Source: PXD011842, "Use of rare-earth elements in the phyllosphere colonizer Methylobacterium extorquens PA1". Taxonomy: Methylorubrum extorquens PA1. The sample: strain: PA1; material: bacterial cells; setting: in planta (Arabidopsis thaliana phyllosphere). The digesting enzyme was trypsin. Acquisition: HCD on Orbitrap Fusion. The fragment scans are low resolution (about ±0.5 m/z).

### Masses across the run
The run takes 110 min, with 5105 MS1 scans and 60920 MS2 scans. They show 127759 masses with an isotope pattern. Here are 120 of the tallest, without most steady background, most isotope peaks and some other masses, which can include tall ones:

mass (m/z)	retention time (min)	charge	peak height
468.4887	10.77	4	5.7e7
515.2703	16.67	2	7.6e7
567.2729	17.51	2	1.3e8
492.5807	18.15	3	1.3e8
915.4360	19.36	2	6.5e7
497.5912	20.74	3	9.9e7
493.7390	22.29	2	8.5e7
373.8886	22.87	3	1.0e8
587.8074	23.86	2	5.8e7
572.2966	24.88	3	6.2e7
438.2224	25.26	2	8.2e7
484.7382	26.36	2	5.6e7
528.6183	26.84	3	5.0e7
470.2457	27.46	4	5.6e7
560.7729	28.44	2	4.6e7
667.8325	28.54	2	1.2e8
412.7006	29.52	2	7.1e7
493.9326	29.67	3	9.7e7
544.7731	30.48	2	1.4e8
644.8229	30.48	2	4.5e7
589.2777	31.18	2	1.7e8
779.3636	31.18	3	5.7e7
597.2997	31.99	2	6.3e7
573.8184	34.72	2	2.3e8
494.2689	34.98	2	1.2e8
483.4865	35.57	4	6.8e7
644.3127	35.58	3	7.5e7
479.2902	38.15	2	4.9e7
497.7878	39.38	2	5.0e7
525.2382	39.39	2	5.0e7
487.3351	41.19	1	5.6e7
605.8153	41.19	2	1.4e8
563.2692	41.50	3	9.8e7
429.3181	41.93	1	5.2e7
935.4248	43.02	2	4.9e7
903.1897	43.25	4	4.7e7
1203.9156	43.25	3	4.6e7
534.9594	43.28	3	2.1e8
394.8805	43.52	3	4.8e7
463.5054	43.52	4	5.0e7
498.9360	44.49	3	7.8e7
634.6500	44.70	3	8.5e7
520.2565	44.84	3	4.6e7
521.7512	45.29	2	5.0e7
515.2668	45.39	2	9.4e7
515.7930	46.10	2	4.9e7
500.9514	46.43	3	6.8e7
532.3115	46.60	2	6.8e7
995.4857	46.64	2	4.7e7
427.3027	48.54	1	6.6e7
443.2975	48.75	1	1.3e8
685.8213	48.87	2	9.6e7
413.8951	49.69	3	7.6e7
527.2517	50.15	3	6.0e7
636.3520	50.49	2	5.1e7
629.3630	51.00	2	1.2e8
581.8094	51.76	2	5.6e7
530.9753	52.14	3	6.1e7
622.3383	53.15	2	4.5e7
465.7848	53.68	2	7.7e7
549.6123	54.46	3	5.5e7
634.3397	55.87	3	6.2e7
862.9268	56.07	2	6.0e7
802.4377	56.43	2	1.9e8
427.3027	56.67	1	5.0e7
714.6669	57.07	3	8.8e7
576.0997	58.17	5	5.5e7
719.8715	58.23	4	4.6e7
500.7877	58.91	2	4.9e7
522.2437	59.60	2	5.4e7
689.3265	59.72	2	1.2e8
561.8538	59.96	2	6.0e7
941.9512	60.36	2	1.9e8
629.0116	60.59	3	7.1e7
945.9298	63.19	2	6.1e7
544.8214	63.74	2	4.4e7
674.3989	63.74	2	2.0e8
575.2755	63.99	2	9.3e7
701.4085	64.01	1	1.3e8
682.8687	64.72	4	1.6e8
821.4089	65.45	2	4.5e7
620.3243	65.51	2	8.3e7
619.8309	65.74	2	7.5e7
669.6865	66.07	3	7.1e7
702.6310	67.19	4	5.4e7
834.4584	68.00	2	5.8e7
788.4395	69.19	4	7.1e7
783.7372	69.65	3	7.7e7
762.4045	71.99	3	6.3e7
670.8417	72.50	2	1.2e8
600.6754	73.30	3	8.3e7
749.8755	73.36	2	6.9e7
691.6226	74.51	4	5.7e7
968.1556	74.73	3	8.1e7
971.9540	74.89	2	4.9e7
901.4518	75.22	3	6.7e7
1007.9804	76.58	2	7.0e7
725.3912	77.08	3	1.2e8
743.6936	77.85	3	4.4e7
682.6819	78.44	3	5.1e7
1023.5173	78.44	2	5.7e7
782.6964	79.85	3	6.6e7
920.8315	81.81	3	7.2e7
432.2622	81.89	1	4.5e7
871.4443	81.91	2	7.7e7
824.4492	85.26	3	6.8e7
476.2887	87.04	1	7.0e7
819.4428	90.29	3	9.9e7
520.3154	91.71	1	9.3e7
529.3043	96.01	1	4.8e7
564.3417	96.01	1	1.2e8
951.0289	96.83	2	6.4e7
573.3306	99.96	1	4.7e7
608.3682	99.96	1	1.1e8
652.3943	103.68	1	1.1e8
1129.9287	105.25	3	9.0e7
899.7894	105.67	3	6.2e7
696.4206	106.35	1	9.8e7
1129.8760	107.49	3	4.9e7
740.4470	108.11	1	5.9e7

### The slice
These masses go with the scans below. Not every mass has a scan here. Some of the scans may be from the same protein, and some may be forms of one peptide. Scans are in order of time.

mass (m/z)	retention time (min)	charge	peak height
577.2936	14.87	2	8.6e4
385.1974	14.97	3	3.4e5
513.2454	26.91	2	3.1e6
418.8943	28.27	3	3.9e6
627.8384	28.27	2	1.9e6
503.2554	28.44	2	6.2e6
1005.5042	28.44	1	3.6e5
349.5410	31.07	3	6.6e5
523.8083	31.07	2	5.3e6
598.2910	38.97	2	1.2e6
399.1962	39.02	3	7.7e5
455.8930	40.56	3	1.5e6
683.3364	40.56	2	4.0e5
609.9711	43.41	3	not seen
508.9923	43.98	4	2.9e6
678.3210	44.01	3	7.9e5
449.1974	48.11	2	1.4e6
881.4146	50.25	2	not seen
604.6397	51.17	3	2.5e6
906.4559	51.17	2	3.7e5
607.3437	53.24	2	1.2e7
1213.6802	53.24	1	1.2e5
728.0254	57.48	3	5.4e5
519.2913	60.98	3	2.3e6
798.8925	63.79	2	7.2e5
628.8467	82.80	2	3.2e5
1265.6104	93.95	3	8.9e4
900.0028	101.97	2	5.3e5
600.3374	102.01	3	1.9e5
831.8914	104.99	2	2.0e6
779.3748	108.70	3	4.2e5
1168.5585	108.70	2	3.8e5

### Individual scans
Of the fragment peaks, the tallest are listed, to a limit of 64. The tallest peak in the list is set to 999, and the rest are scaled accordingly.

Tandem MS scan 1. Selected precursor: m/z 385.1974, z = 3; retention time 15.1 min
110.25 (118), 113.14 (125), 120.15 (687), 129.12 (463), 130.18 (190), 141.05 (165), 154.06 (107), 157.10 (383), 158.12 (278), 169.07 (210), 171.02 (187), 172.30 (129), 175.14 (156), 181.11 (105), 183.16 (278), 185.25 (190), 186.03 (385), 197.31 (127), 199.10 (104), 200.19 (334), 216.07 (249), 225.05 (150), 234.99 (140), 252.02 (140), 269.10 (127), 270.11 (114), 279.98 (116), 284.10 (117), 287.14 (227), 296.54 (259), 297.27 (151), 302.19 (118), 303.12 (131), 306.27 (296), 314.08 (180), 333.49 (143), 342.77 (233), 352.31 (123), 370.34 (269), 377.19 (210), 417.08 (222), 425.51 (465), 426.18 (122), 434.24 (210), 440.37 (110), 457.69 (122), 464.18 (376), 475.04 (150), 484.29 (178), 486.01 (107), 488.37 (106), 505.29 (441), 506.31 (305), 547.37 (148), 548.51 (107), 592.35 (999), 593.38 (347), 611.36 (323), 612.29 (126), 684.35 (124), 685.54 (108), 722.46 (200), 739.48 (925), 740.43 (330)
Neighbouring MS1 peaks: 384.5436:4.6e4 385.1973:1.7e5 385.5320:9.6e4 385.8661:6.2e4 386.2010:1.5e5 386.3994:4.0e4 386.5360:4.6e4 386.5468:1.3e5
Fragment annotation:
120.15: immonium F
129.12: y1-H2O
199.10: b2-NH3
216.07: b2
269.10: b3-H2O
287.14: b3
303.12: y2
370.34: y6++
426.18: b8++
434.24: y3
505.29: y4
592.35: y5
593.38: y5 13C
739.48: y6
740.43: y6 13C
Match: TNAQFSAMRK
Conf.: 0.99
Protein: C4-dicarboxylate ABC transporter (dctP, A0A1S1P477, Methylorubrum extorquens)

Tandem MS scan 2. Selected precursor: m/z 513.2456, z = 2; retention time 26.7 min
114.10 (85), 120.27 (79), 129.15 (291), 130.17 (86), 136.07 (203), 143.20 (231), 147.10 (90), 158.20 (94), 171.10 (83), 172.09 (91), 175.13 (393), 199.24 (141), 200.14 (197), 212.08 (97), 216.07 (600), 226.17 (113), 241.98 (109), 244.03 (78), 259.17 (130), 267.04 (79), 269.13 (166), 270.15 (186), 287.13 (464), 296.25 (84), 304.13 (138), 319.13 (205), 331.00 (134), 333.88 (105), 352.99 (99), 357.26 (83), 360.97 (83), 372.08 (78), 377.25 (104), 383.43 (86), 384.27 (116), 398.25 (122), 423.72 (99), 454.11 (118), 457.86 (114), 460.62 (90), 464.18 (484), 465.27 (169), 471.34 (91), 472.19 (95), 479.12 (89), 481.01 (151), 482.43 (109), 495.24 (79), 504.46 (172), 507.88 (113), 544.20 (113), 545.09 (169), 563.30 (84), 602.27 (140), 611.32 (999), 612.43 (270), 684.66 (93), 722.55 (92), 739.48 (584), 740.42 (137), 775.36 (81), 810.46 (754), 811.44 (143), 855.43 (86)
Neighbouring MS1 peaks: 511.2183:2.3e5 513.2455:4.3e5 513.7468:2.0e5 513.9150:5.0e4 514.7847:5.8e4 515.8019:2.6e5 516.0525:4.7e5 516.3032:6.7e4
Against scan 1, this peptide measures about 128.09 Da lighter. Recurring here: scan 1's b2 and b3. Moved by the same mass: that scan's y2 to 175.13 (y1 here), y4 to 377.25 (y3 here), y5 to 464.18 (y4 here), y6 to 611.32 (y5 here).
Fragment annotation:
120.27: immonium F
175.13: y1
216.07: b2
259.17: a3
269.13: b3-H2O
270.15: b3-NH3
287.13: b3
377.25: y3
464.18: y4
465.27: y4 13C
504.46: prec-H2O++
544.20: b5-H2O
611.32: y5
612.43: y5 13C
739.48: y6
740.42: y6 13C
810.46: y7
811.44: y7 13C
Match: TNAQFSAMR
Conf.: 0.99
Protein: C4-dicarboxylate ABC transporter (dctP, A0A1S1P477, Methylorubrum extorquens)

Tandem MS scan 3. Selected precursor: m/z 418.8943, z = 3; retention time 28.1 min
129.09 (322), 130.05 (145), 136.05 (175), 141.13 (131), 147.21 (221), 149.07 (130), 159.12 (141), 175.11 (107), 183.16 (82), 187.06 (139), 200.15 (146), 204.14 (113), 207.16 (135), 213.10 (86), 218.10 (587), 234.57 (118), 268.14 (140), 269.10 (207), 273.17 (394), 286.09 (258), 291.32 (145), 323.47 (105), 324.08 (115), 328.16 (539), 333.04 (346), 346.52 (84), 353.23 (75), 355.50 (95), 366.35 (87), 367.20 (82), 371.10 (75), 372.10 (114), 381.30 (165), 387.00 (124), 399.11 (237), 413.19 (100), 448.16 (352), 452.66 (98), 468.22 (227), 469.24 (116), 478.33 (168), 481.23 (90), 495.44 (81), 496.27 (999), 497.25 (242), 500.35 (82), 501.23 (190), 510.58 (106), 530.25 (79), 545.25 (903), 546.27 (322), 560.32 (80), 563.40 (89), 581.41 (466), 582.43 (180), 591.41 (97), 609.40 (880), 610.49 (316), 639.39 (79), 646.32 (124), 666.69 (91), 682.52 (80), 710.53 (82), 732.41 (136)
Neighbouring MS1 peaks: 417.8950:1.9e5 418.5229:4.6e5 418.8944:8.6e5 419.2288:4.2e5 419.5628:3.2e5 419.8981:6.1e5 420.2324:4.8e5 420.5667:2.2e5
Fragment annotation:
129.09: y1-H2O
147.21: y1
200.15: y2-H2O
218.10: y2
268.14: b2-H2O
269.10: b2-NH3
273.17: y5++
286.09: b2
333.04: y3
371.10: y7-H2O++
413.19: prec-H2O+++
448.16: y4
468.22: a4
496.27: b4
497.25: b4 13C
545.25: y5
546.27: y5 13C
563.40: y10++
609.40: b5
610.49: b5 13C
646.32: y6
Match: ERPLLTPDDAK
Conf.: 0.99
Protein: C4-dicarboxylate ABC transporter (dctP, A0A1S1P477, Methylorubrum extorquens)

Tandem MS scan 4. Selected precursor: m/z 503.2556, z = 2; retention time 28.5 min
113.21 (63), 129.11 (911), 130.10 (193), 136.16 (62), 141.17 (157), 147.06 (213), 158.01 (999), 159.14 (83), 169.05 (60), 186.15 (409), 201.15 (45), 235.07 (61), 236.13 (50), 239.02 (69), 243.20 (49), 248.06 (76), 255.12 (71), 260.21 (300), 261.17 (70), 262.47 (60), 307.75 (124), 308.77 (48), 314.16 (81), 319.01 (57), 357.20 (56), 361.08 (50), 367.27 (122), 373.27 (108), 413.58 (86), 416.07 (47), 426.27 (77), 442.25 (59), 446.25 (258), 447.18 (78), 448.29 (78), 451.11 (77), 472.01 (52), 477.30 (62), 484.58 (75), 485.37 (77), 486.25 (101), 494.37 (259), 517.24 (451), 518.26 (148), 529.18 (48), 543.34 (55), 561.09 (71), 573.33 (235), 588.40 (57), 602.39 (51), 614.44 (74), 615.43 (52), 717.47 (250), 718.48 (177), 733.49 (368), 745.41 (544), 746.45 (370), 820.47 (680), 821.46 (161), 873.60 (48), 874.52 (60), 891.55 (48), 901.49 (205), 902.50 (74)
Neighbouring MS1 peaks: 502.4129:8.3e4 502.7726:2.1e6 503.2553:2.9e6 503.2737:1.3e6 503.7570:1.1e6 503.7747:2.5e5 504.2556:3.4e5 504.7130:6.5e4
Fragment annotation:
129.11: y1-H2O
147.06: y1
158.01: a2
169.05: b2-NH3
186.15: b2
255.12: b3-H2O
260.21: y2
367.27: y6++
373.27: y3
416.07: b4-NH3
446.25: y8++
485.37: y4-NH3
486.25: b5-H2O
494.37: prec-H2O++
573.33: y5
733.49: y6
820.47: y7
821.46: y7 13C
874.52: y8-NH3
891.55: y8
Match: NASC[Carbamidomethyl]AELLK
Conf.: 0.99
Protein: C4-dicarboxylate ABC transporter (dctP, A0A1S1P477, Methylorubrum extorquens)

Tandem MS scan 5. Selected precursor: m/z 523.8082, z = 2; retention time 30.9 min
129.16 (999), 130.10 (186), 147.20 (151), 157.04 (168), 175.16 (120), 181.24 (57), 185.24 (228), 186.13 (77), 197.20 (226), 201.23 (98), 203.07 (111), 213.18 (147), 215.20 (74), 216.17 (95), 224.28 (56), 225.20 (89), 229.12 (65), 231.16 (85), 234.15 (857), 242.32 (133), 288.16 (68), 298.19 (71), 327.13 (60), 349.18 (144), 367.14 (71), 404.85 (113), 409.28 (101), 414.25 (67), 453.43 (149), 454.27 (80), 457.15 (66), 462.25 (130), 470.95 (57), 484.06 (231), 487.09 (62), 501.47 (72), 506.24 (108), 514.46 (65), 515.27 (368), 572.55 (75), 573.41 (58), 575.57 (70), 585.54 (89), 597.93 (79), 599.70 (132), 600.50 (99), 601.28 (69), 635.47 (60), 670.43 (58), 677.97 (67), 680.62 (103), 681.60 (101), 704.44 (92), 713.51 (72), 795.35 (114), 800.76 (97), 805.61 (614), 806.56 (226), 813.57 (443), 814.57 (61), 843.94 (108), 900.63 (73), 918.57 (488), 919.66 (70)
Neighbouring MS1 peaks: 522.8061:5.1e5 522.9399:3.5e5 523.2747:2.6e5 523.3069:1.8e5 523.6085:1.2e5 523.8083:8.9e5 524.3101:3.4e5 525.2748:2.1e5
Fragment annotation:
129.16: y1-H2O
147.20: y1
216.17: y2-H2O
224.28: b2-H2O
225.20: b2-NH3
234.15: y2
242.32: b2
349.18: y3
462.25: y4
515.27: prec-H2O++
575.57: y5
585.54: b5
680.62: b6-H2O
704.44: y6
805.61: y7
806.56: y7 13C
813.57: b7
814.57: b7 13C
918.57: y8
919.66: y8 13C
Match: KLTEILDSK
Conf.: 0.99
Protein: C4-dicarboxylate ABC transporter (dctP, A0A1S1P477, Methylorubrum extorquens)

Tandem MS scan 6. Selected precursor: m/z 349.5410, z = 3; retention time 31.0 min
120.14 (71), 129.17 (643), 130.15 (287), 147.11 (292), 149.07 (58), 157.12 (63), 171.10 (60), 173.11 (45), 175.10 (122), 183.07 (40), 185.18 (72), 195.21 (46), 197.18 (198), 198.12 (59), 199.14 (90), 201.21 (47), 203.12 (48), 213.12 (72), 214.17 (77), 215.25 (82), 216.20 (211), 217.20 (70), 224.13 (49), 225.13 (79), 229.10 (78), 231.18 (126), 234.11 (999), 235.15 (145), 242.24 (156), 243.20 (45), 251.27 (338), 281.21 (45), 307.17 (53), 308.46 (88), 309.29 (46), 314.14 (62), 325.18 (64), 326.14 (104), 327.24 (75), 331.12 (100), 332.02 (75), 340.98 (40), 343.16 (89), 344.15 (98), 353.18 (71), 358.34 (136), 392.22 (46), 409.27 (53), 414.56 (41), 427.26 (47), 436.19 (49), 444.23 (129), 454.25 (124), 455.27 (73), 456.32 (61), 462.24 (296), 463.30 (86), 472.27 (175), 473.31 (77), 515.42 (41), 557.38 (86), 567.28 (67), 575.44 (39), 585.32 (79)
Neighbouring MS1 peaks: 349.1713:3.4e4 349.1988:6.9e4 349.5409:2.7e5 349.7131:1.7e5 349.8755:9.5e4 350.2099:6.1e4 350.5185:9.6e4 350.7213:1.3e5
The same neutral mass as scan 5, at another charge and at about the same time. Recurring here: scan 5's b2, b5, y1, y2 and y4.
Fragment annotation:
129.17: y1-H2O
147.11: y1
175.10: y3++
214.17: a2
224.13: b2-H2O
225.13: b2-NH3
234.11: y2
242.24: b2
325.18: b3-H2O
331.12: y3-H2O
343.16: b3
444.23: y4-H2O or a4
454.25: b4-H2O
462.24: y4
463.30: y4 13C
472.27: b4
585.32: b5
Match: KLTEILDSK
Conf.: 0.99
Protein: C4-dicarboxylate ABC transporter (dctP, A0A1S1P477, Methylorubrum extorquens)

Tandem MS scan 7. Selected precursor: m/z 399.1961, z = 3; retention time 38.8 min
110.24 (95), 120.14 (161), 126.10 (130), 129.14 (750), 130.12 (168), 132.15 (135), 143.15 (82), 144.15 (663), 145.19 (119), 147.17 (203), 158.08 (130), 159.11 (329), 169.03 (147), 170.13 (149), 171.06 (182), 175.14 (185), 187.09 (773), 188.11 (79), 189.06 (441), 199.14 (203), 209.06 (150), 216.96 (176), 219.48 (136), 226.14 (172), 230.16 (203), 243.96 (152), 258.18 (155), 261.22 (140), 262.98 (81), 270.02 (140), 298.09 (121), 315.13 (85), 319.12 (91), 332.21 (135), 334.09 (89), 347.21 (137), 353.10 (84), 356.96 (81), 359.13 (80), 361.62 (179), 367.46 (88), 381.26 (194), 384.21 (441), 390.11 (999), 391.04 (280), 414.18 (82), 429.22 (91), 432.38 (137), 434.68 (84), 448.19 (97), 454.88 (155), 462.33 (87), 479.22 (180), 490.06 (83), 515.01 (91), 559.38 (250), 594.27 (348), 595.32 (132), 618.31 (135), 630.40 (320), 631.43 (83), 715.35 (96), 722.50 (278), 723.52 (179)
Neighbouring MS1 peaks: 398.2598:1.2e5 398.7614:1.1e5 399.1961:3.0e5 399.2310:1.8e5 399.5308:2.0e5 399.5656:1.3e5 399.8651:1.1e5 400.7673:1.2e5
Fragment annotation:
120.14: immonium F
129.14: y1-H2O
147.17: y1
159.11: immonium W
189.06: a2
216.96: b2
261.22: y2
332.21: y3
359.13: b6++
361.62: y6++
454.88: y7++
479.22: y4
594.27: y5
595.32: y5 13C
722.50: y6
Match: DTAWKDFANK
Conf.: 0.99
Protein: C4-dicarboxylate ABC transporter (dctP, A0A1S1P477, Methylorubrum extorquens)

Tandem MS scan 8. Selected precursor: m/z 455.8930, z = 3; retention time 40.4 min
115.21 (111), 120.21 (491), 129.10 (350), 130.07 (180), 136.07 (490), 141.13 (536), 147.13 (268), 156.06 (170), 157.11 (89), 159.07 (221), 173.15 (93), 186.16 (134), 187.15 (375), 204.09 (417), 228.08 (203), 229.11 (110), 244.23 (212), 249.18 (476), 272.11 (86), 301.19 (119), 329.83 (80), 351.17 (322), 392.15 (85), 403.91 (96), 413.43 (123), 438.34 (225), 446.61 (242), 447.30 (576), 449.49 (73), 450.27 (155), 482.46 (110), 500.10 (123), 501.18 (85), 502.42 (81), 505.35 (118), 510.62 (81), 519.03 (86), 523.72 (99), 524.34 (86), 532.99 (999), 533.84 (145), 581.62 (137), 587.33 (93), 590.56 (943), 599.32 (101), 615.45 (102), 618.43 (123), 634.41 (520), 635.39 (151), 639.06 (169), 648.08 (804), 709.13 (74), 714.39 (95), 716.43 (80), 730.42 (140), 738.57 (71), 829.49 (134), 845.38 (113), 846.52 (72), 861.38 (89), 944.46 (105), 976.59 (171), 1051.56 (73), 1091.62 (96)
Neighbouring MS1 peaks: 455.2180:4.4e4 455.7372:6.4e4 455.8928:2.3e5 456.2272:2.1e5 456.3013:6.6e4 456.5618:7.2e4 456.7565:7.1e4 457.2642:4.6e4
Fragment annotation:
120.21: immonium F
129.10: y1-H2O
147.13: y1
159.07: a2
186.16: y2-H2O
187.15: b2
204.09: y2
329.83: b6++
351.17: y3
450.27: y4
482.46: y8++
532.99: y9++
590.56: y10++
648.08: y11++
Match: ADDTRVEEVFGK
Conf.: 0.99
Protein: C4-dicarboxylate ABC transporter (dctP, A0A1S1P477, Methylorubrum extorquens)

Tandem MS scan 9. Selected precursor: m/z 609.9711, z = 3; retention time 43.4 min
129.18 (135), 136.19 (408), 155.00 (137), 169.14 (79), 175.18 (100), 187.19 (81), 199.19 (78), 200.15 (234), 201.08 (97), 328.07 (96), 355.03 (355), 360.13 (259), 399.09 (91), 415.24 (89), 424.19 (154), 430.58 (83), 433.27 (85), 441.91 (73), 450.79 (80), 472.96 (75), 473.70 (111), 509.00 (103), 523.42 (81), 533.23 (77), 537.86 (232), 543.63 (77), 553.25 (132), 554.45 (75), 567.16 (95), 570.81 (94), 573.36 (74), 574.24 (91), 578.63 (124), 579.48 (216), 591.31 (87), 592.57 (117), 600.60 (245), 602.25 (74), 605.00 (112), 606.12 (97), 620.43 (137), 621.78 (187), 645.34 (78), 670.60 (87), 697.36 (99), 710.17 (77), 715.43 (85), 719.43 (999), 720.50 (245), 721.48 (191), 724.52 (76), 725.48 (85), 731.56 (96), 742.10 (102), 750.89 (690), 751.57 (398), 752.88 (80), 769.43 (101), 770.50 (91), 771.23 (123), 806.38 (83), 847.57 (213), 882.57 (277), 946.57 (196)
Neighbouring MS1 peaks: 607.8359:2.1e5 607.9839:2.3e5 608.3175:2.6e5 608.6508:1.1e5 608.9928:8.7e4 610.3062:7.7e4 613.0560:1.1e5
Fragment annotation:
129.18: y1-H2O
136.19: immonium Y
199.19: b2-NH3
441.91: y8++
605.00: y11++
620.43: b6
719.43: y7 or b7
847.57: b8
882.57: y8
946.57: b9
Match: SKGAM[Oxidation]EVQVYPGSSLMK
Conf.: 0.90
Protein: C4-dicarboxylate ABC transporter (dctP, A0A1S1P477, Methylorubrum extorquens)

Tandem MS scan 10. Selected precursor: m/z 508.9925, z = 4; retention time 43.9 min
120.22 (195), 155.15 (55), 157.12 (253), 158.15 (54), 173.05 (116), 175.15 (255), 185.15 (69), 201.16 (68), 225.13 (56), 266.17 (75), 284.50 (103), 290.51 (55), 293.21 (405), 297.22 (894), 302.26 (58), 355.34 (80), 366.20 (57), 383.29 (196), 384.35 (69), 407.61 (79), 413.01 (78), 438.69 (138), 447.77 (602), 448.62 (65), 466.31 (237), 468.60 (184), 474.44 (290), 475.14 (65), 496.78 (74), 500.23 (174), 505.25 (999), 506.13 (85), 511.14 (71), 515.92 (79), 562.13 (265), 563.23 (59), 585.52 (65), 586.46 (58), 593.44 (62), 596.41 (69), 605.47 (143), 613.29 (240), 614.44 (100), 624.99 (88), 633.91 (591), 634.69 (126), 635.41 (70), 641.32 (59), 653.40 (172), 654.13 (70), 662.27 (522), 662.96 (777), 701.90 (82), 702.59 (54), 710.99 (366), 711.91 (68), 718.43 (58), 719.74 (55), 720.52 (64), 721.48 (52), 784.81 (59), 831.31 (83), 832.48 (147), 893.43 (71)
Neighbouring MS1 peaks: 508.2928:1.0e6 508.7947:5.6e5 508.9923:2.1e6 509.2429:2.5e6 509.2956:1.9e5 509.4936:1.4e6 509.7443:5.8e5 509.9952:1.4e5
Fragment annotation:
120.22: immonium F
157.12: y1-H2O
173.05: a2
175.15: y1
201.16: b2
297.22: y4++
383.29: y6++
466.31: b4
474.44: y13+++
562.13: y9++
593.44: y4
605.47: y10++
613.29: b5
614.44: b5 13C
624.99: y11-H2O++
633.91: y11++
653.40: y12-H2O++
662.27: y12++
701.90: y13-H2O++
710.99: y13++
893.43: b9-H2O
Match: LSHQFPGGSIDEGDFRDR
Conf.: 0.99
Protein: C4-dicarboxylate ABC transporter (dctP, A0A1S1P477, Methylorubrum extorquens)

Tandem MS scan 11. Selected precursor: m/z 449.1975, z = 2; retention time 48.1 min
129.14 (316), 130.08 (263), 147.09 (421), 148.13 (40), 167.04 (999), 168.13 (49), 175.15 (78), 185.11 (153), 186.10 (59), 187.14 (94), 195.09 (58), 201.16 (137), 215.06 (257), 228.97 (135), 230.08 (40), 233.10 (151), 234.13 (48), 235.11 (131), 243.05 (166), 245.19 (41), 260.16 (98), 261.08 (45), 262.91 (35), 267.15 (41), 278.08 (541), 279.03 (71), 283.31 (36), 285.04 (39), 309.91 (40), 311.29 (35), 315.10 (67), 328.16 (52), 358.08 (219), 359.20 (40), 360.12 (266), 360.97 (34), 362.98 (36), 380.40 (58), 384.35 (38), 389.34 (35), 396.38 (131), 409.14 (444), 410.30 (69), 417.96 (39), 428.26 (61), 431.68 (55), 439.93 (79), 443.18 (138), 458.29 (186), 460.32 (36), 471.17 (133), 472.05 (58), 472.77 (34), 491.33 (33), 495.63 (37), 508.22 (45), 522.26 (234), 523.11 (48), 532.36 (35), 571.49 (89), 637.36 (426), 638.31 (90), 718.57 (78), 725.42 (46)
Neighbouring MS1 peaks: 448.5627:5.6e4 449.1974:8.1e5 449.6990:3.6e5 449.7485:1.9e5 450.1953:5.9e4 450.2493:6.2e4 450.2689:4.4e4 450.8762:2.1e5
Fragment annotation:
129.14: y1-H2O
147.09: y1
233.10: a2
243.05: b2-H2O
260.16: y2-H2O
278.08: y2
358.08: b3-H2O
359.20: b3-H2O 13C
409.14: y3
410.30: y3 13C
471.17: b4-H2O
472.05: b4-H2O 13C
522.26: y4
523.11: y4 13C
637.36: y5
638.31: y5 13C
Match: EMDLMMK
Conf.: 0.99
Protein: C4-dicarboxylate ABC transporter (dctP, A0A1S1P477, Methylorubrum extorquens)

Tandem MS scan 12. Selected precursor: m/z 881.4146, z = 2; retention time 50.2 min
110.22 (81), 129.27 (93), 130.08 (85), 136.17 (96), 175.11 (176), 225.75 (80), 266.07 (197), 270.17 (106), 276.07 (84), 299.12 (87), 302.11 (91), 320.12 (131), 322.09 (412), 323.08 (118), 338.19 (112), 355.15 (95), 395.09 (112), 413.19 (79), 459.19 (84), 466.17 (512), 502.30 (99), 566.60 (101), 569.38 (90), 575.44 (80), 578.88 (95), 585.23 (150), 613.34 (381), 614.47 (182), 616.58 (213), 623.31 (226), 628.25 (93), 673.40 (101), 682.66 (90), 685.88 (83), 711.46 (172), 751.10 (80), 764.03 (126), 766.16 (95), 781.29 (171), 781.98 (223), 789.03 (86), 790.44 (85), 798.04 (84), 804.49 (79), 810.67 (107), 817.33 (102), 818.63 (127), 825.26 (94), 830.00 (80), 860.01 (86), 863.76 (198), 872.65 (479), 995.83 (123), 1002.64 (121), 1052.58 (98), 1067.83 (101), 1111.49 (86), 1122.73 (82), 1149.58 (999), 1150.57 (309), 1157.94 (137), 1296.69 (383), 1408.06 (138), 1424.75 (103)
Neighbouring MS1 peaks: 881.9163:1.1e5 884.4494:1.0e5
Against scan 10, the neutral mass is about 271.13 Da lighter. Recurring here: scan 10's b4, b5 and y1. Moved by the same mass, divided by the ion's charge: that scan's y4 to 322.09 (y2 here), y13++ to 575.44 (y11++ here).
Fragment annotation:
110.22: immonium H
175.11: y1
320.12: b3-H2O
322.09: y2
338.19: b3
413.19: b8++
466.17: b4
575.44: y11++
585.23: a5
613.34: b5
614.47: b5 13C
623.31: y5
781.29: y14++
872.65: prec-H2O++
1052.58: y10
1149.58: y11
1150.57: y11 13C
1296.69: y12
1424.75: y13
Match: LSHQFPGGSIDEGDFR
Conf.: 0.99
Protein: C4-dicarboxylate ABC transporter (dctP, A0A1S1P477, Methylorubrum extorquens)

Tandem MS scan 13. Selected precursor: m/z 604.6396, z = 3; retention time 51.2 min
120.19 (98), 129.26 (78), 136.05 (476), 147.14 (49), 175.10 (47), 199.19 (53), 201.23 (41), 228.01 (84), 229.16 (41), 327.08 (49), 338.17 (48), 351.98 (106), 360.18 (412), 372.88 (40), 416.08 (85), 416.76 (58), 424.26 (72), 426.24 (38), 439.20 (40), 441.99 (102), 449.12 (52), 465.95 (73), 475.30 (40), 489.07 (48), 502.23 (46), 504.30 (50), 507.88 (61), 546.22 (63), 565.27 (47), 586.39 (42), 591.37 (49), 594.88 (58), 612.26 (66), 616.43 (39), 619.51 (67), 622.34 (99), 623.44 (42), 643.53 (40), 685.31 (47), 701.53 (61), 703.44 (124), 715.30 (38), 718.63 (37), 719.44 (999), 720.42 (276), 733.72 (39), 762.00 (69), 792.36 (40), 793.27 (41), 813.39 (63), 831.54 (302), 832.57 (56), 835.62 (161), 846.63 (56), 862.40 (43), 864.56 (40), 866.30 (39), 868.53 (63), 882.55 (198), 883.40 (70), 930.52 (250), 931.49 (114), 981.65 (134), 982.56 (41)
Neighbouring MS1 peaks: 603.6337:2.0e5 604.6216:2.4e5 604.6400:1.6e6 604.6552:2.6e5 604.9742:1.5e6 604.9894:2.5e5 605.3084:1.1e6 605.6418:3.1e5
Against scan 9, this peptide measures about 15.99 Da lighter. Recurring here: scan 9's y8 and y8++. Moved by the same mass: that scan's b8 to 831.54, b9 to 930.52.
Fragment annotation:
136.05: immonium Y
147.14: y1
199.19: b2-NH3
360.18: y7++
416.08: b8++
441.99: y8++
465.95: b9++
475.30: b5
586.39: b6-H2O
622.34: y6
623.44: y6 13C
701.53: y7-H2O
703.44: b7
719.44: y7
720.42: y7 13C
831.54: b8
832.57: b8 13C
864.56: y8-H2O
882.55: y8
883.40: y8 13C
930.52: b9
931.49: b9 13C
981.65: y9
982.56: y9 13C
Match: SKGAMEVQVYPGSSLMK
Conf.: 0.99
Protein: C4-dicarboxylate ABC transporter (dctP, A0A1S1P477, Methylorubrum extorquens)

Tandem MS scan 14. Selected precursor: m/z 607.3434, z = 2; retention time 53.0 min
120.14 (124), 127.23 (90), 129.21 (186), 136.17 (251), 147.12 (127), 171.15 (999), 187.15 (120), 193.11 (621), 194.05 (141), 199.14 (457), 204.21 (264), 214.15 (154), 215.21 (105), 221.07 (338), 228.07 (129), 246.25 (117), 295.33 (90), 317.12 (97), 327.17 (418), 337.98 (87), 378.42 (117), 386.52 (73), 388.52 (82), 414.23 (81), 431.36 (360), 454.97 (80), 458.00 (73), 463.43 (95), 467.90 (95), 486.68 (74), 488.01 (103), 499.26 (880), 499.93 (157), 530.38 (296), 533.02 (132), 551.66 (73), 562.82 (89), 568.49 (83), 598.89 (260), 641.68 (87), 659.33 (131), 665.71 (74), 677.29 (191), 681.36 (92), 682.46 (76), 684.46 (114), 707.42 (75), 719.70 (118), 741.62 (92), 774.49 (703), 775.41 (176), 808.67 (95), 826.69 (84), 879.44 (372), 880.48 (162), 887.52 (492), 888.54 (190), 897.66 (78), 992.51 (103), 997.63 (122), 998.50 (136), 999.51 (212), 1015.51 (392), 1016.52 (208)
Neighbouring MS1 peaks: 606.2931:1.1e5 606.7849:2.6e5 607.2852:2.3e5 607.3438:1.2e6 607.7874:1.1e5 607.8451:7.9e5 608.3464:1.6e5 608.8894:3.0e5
Fragment annotation:
129.21: y1-H2O
147.12: y1
171.15: a2
187.15: y2-NH3
199.14: b2
204.21: y2
317.12: y3
327.17: b3
414.23: y4-NH3
431.36: y4
530.38: y5
659.33: y6
684.46: b6
774.49: y7
775.41: y7 13C
879.44: b8-H2O
887.52: y8
888.54: y8 13C
897.66: b8
992.51: b9-H2O
1015.51: y9
1016.52: y9 13C
Match: VVQLDEVNLGK
Conf.: 0.99
Protein: C4-dicarboxylate ABC transporter (dctP, A0A1S1P477, Methylorubrum extorquens)

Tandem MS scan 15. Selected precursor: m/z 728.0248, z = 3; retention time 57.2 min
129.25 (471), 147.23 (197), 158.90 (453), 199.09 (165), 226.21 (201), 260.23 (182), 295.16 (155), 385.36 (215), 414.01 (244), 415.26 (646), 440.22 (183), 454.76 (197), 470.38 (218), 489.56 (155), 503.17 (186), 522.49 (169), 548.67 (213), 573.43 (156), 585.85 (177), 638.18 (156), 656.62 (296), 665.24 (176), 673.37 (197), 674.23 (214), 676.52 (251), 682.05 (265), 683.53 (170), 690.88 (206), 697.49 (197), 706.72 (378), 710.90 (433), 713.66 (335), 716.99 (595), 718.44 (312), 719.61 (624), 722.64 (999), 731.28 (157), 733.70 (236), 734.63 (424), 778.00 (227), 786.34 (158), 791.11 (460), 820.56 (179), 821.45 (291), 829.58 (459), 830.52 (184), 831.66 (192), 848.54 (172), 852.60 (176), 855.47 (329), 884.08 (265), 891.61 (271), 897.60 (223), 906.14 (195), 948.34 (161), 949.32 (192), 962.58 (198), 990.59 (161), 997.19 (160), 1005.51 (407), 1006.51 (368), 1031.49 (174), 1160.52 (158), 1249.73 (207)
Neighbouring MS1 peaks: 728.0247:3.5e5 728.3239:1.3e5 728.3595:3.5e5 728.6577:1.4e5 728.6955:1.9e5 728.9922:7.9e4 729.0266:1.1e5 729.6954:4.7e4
Compared with scan 4, this peptide measures about 1176.56 Da heavier. The peaks in common include that scan's y1, y2, y5, y7 and y8.
Fragment annotation:
129.25: y1-H2O
147.23: y1
158.90: immonium W
199.09: b2-H2O
260.23: y2
489.56: y13+++
503.17: y9++
573.43: y5
682.05: b12++
733.70: y13++ or y6
791.11: y14++
820.56: y7
891.61: y8
948.34: y16++
1005.51: y9
1031.49: b9-H2O
Match: DTAWKDFANKNASC[Carbamidomethyl]AELLK
Conf.: 0.99
Protein: C4-dicarboxylate ABC transporter (dctP, A0A1S1P477, Methylorubrum extorquens)

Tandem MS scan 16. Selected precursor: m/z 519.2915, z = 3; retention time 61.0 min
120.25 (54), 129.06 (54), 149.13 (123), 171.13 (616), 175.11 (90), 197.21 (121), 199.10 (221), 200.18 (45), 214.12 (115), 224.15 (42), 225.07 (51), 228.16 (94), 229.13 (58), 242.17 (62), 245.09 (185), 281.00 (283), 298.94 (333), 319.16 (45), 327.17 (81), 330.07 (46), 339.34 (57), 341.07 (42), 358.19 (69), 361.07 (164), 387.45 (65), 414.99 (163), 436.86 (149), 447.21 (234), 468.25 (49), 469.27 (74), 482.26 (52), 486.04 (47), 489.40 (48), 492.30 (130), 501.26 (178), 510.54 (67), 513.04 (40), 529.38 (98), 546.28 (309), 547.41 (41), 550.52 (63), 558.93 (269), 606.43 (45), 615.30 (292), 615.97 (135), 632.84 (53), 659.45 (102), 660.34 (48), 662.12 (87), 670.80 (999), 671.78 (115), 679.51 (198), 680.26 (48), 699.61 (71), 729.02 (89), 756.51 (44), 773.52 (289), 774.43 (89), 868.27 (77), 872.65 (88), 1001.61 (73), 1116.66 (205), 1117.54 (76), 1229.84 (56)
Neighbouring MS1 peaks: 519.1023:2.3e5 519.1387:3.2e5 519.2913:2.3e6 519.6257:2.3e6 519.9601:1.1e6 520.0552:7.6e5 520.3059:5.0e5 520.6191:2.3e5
Against scan 14, this peptide measures about 342.18 Da heavier. Recurring here: scan 14's b2 and b3. Moved by the same mass: that scan's y1 to 489.40 (y3 here), y2 to 546.28 (y4 here), y3 to 659.45 (y5 here), y4 to 773.52 (y6 here), y5 to 872.65 (y7 here).
Fragment annotation:
171.13: a2
175.11: y1
199.10: b2
245.09: y3++
298.94: a3
327.17: b3
361.07: y2
387.45: y6++
436.86: y7++
489.40: y3
492.30: y8-H2O++
501.26: y8++
529.38: y4-NH3
546.28: y4
547.41: y4 13C
558.93: y9++
606.43: y10-H2O++
615.30: y10++
659.45: y5
660.34: y5 13C
670.80: y11-H2O++ or y11-NH3++
679.51: y11++
729.02: y12++
756.51: y6-NH3
773.52: y6
774.43: y6 13C
872.65: y7
1001.61: y8
1116.66: y9
1117.54: y9 13C
1229.84: y10
Match: VVQLDEVNLGKWR
Conf.: 0.99
Protein: C4-dicarboxylate ABC transporter (dctP, A0A1S1P477, Methylorubrum extorquens)

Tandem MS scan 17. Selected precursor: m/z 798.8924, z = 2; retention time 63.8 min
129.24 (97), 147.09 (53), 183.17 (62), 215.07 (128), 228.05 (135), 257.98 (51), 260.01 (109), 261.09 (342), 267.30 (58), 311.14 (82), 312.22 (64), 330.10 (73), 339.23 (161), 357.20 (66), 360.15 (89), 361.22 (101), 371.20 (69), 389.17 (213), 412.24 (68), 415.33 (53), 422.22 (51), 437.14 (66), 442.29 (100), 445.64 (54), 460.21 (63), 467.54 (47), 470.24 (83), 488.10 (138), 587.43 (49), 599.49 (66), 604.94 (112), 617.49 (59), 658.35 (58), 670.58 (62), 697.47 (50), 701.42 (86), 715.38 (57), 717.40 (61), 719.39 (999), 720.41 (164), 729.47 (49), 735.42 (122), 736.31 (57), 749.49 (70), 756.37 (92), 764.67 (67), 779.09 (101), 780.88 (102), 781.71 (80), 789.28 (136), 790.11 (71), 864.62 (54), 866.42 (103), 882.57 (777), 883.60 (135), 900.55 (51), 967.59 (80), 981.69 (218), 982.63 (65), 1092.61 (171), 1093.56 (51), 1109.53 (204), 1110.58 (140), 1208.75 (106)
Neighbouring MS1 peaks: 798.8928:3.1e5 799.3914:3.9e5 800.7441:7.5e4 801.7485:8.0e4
Against scan 13, the neutral mass is about 215.13 Da lighter. Shared peaks include scan 13's y1, y7, y7++, y8 and y9. Shifted by that mass: that scan's b5 to 260.01 (b3 here), b7 to 488.10 (b5 here), b9 to 715.38 (b7 here).
Fragment annotation:
129.24: b2 or y1-H2O
147.09: y1
260.01: b3
261.09: y2-NH3
360.15: y7++
361.22: a4
371.20: b4-H2O
389.17: b4
470.24: b5-H2O
488.10: b5
604.94: y11++
697.47: b7-H2O
701.42: y7-H2O
715.38: b7
719.39: y7
720.41: y7 13C
882.57: y8
883.60: y8 13C
981.69: y9
982.63: y9 13C
1092.61: y10-NH3
1093.56: y10-NH3 13C
1109.53: y10
1110.58: y10 13C
1208.75: y11
Match: GAMEVQVYPGSSLMK
Conf.: 0.99
Protein: C4-dicarboxylate ABC transporter (dctP, A0A1S1P477, Methylorubrum extorquens)

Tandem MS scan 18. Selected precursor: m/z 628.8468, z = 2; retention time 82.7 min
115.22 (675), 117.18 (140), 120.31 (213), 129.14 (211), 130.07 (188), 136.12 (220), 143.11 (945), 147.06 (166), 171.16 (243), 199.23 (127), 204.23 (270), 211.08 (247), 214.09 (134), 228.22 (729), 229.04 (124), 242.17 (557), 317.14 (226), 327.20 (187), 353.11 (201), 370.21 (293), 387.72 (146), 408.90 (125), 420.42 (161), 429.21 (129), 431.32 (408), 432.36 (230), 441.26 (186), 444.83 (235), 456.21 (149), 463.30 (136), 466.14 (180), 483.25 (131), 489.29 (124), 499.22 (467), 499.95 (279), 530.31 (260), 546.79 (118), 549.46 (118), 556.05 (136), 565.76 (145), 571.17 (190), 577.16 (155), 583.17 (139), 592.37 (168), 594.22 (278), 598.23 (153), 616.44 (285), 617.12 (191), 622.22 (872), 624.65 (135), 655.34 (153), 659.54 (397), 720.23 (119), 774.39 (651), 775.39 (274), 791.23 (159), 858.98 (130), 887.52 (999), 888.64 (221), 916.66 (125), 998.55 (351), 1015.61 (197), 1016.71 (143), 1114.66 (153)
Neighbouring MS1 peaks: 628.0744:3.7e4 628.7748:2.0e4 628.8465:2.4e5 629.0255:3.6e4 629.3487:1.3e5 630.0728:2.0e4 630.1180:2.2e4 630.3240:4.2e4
Relative to scan 14, this peptide measures about 43.01 Da heavier. The peaks in common include that scan's y2, y3, y4, y5, y6, y7, y8 and y9. Moved by the same mass: scan 14's b2 to 242.17, b3 to 370.21.
Fragment annotation:
115.22: a1
129.14: y1-H2O
143.11: b1
147.06: y1
204.23: y2
214.09: a2
242.17: b2
317.14: y3
353.11: b3-NH3
370.21: b3
387.72: y7++
431.32: y4
483.25: b4
530.31: y5
598.23: b5
659.54: y6
774.39: y7
775.39: y7 13C
887.52: y8
888.64: y8 13C
998.55: y9-NH3
1015.61: y9
1016.71: y9 13C
1114.66: y10
Match: [Carbamyl]-VVQLDEVNLGK
Conf.: 0.85
Protein: C4-dicarboxylate ABC transporter (dctP, A0A1S1P477, Methylorubrum extorquens)

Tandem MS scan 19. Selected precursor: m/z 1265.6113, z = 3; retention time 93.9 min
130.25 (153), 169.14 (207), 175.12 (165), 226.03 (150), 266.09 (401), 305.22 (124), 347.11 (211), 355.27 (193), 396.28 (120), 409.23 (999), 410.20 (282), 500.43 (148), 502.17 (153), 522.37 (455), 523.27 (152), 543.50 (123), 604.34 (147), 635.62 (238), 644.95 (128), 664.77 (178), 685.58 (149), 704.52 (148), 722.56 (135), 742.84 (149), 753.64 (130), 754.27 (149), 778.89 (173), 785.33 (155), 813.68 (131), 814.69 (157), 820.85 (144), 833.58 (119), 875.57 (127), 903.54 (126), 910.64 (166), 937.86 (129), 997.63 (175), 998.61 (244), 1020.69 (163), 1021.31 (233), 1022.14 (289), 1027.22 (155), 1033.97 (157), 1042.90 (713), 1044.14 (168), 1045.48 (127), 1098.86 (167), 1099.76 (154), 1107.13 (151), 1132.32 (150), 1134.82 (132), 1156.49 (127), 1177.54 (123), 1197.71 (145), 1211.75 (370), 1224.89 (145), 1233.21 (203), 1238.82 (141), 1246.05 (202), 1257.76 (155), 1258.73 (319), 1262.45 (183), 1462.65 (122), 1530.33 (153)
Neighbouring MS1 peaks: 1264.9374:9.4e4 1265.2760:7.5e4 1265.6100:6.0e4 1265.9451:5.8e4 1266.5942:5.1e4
Fragment annotation:
175.12: y1
305.22: y2-NH3
409.23: y3
410.20: y3 13C
500.43: b6
522.37: y4
523.27: y4 13C
635.62: y5
704.52: y6-H2O
722.56: y6
813.68: b9
910.64: y8 or b10
997.63: y9 or b11
998.61: y19-H2O++
1197.71: b24-H2O++
1211.75: y11
1258.73: prec-H2O+++
Match: QAGAATLSLPSNESYAAM[Oxidation]QTGAC[Carbamidomethyl]DAVLTSSTSLISFR via the M+2 peak
Conf.: 0.90
Protein: C4-dicarboxylate ABC transporter (dctP, A0A1S1P477, Methylorubrum extorquens)

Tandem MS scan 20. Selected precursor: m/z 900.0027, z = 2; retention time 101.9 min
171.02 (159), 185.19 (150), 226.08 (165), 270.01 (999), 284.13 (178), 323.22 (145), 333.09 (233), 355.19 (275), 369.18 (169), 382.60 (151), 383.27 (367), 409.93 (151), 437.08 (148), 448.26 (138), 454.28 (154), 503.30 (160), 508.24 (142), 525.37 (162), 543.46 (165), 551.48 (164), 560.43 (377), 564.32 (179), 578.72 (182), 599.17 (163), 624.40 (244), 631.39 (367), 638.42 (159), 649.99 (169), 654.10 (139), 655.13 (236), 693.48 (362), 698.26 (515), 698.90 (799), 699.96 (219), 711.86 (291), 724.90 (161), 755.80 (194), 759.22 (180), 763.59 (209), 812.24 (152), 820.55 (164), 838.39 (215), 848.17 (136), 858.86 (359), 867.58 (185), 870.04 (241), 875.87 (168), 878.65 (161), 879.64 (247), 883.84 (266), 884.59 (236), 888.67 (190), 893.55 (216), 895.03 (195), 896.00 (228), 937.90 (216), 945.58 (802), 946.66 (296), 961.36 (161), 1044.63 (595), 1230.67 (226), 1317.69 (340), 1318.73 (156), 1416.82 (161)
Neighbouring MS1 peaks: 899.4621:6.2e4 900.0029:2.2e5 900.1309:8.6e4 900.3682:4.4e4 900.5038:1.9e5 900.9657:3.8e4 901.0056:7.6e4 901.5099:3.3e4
Fragment annotation:
171.02: b2
270.01: b3
333.09: y3
383.27: b4
454.28: a5
503.30: y5
551.48: b6-H2O
560.43: y6
631.39: y7
945.58: y9
946.66: y9 13C
1044.63: y10
1230.67: y11
1317.69: y12
1318.73: y12 13C
1416.82: y13
Match: GIVLVSWVWQAGGIASR
Conf.: 0.99
Protein: C4-dicarboxylate ABC transporter (dctP, A0A1S1P477, Methylorubrum extorquens)

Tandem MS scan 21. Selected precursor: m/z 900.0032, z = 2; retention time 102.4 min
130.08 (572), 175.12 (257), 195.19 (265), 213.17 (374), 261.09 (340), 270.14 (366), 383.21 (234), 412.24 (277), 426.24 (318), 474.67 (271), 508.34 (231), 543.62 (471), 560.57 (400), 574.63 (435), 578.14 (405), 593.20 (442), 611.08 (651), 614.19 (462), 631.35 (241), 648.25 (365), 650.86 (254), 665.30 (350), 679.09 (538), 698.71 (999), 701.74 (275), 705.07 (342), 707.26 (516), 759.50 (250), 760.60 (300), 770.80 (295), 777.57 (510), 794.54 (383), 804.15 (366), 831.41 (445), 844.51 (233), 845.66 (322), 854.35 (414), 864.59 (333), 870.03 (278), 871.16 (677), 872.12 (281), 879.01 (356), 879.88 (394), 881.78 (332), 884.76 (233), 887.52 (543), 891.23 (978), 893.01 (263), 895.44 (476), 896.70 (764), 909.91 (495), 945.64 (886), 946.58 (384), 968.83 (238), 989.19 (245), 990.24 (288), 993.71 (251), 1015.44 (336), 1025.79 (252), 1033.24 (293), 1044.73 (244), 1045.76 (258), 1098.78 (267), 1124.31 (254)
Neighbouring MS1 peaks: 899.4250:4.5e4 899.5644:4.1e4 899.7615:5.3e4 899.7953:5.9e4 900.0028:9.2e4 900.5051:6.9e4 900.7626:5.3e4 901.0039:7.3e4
Same precursor as scan 20. Shared peaks include scan 20's b3, b4, y6, y7, y9 and y10.
Fragment annotation:
175.12: y1
270.14: b3
383.21: b4
560.57: y6
631.35: y7
759.50: y8
891.23: prec-H2O++
945.64: y9
946.58: y9 13C
1044.73: y10
Match: GIVLVSWVWQAGGIASR
Conf.: 0.99
Protein: C4-dicarboxylate ABC transporter (dctP, A0A1S1P477, Methylorubrum extorquens)

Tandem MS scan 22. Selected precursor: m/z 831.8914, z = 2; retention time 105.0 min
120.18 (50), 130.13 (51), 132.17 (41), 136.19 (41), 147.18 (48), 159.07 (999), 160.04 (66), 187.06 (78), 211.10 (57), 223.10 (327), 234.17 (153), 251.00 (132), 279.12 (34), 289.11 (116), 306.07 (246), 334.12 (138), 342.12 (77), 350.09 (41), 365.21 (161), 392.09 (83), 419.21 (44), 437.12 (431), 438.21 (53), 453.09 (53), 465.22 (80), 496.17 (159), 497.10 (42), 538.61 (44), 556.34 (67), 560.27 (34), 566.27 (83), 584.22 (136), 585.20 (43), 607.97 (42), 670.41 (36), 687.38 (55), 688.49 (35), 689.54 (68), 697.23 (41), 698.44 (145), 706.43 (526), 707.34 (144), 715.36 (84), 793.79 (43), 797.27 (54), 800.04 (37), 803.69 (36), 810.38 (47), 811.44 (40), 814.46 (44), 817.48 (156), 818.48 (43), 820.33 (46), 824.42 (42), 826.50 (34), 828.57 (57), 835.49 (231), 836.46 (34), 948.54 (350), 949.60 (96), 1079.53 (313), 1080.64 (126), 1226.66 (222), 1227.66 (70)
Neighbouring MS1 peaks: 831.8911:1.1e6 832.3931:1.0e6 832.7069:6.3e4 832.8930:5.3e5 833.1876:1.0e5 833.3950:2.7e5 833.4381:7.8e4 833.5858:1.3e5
Fragment annotation:
120.18: immonium F
130.13: y1-NH3
136.19: immonium Y
147.18: y1
159.07: immonium W
223.10: a2
234.17: y2
251.00: b2
365.21: y3
419.21: b3-H2O
437.12: b3
438.21: b3 13C
496.17: y4
497.10: y4 13C
556.34: a4
566.27: b4-H2O
584.22: b4
585.20: b4 13C
687.38: a5
697.23: b5-H2O
706.43: y6
707.34: y6 13C
715.36: b5
810.38: b6-H2O
817.48: y7-H2O
835.49: y7
836.46: y7 13C
948.54: y8
949.60: y8 13C
1079.53: y9
1080.64: y9 13C
1226.66: y10
1227.66: y10 13C
Match: SYWFMLEPIMMSK
Conf.: 0.99
Protein: C4-dicarboxylate ABC transporter (dctP, A0A1S1P477, Methylorubrum extorquens)

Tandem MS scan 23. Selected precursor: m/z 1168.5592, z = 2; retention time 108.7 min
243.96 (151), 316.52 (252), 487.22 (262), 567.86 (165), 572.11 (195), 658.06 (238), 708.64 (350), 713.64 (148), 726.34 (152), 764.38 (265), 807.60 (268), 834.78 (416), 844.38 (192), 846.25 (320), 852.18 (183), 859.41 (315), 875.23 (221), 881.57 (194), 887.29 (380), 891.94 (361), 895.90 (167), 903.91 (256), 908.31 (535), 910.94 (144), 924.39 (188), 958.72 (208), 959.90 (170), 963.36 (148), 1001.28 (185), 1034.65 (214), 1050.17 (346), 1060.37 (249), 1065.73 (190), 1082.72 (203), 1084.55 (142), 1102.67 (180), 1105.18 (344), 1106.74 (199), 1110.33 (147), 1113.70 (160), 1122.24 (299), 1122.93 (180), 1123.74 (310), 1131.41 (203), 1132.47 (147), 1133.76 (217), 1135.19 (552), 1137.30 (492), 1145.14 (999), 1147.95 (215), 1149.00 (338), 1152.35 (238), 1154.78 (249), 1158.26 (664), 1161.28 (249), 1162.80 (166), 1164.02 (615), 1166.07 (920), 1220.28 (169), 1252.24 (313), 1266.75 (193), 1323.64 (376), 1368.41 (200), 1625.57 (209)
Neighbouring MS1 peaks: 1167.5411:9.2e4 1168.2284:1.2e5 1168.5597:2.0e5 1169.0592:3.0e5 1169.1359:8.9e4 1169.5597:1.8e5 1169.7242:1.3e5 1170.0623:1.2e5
Fragment annotation:
243.96: b2
487.22: b4
844.38: b7
1065.73: y10
Match: DQQDLIMAVGAELESFGQEGAK
Conf.: 0.60
Protein: C4-dicarboxylate ABC transporter (dctP, A0A1S1P477, Methylorubrum extorquens), if the peptide is right

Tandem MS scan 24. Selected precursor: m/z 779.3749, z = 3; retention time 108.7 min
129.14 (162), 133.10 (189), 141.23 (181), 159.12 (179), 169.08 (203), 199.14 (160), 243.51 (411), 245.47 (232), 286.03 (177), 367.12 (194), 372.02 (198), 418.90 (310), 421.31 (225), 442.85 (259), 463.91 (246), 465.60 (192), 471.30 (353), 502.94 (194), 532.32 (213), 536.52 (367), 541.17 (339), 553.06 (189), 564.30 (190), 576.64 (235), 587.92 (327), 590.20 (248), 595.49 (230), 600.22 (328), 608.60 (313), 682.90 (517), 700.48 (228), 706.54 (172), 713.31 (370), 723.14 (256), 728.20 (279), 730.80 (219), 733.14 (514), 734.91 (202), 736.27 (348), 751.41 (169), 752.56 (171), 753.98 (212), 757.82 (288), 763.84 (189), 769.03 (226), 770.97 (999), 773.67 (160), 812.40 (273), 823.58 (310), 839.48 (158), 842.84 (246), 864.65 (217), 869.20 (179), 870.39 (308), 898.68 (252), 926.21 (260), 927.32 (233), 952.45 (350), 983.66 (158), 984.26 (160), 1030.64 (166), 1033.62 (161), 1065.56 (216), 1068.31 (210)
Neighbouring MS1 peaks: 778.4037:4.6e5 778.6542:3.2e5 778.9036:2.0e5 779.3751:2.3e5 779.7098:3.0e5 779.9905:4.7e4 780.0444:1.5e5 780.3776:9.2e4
Fragment annotation:
372.02: b3
532.32: y5
600.22: b5
713.31: b6
736.27: y7
757.82: b14++
773.67: prec-H2O+++
812.40: y16++
869.20: y17++
952.45: y9
1065.56: y10
Match: DQQDLIMAVGAELESFGQEGAK
Conf.: 0.90
Protein: C4-dicarboxylate ABC transporter (dctP, A0A1S1P477, Methylorubrum extorquens)

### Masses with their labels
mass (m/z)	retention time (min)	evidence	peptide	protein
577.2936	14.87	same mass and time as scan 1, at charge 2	TNAQFSAMRK	dctP
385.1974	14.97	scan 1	TNAQFSAMRK	dctP
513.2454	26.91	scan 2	TNAQFSAMR	dctP
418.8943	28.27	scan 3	ERPLLTPDDAK	dctP
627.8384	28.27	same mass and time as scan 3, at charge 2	ERPLLTPDDAK	dctP
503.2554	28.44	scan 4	NASC[Carbamidomethyl]AELLK	dctP
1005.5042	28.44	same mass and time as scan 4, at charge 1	NASC[Carbamidomethyl]AELLK	dctP
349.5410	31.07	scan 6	KLTEILDSK	dctP
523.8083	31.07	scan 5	KLTEILDSK	dctP
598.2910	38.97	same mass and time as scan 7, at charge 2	DTAWKDFANK	dctP
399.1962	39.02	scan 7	DTAWKDFANK	dctP
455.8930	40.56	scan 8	ADDTRVEEVFGK	dctP
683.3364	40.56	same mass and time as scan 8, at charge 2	ADDTRVEEVFGK	dctP
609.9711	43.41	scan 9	SKGAM[Oxidation]EVQVYPGSSLMK	dctP
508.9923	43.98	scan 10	LSHQFPGGSIDEGDFRDR	dctP
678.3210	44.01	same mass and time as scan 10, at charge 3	LSHQFPGGSIDEGDFRDR	dctP
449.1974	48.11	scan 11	EMDLMMK	dctP
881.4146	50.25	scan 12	LSHQFPGGSIDEGDFR	dctP
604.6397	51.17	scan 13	SKGAMEVQVYPGSSLMK	dctP
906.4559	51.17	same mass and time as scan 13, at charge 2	SKGAMEVQVYPGSSLMK	dctP
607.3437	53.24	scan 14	VVQLDEVNLGK	dctP
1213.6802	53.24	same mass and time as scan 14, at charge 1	VVQLDEVNLGK	dctP
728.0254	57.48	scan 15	DTAWKDFANKNASC[Carbamidomethyl]AELLK	dctP
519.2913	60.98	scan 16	VVQLDEVNLGKWR	dctP
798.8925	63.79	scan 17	GAMEVQVYPGSSLMK	dctP
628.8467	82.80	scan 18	[Carbamyl]-VVQLDEVNLGK	dctP
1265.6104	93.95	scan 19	QAGAATLSLPSNESYAAM[Oxidation]QTGAC[Carbamidomethyl]DAVLTSSTSLISFR via the M+2 peak	dctP
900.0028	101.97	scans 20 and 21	GIVLVSWVWQAGGIASR	dctP
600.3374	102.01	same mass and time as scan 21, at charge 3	GIVLVSWVWQAGGIASR	dctP
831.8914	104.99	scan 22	SYWFMLEPIMMSK	dctP
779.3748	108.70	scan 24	DQQDLIMAVGAELESFGQEGAK	dctP
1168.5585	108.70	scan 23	DQQDLIMAVGAELESFGQEGAK (uncertain)	dctP, if the peptide is right

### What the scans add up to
- Scans 1, 2, 3, 4, 5, 6, 7, 8, 9, 10, 11, 12, 13, 14, 15, 16, 17, 18, 19, 20, 21, 22 and 24: 19 peptides of C4-dicarboxylate ABC transporter (dctP, A0A1S1P477, Methylorubrum extorquens). These scans cover residues 34-51, 64-90, 136-172, 182-225, 240-252, 261-294, 299-311 and 316-334 of its 340 residues. Scan 23 may belong here too.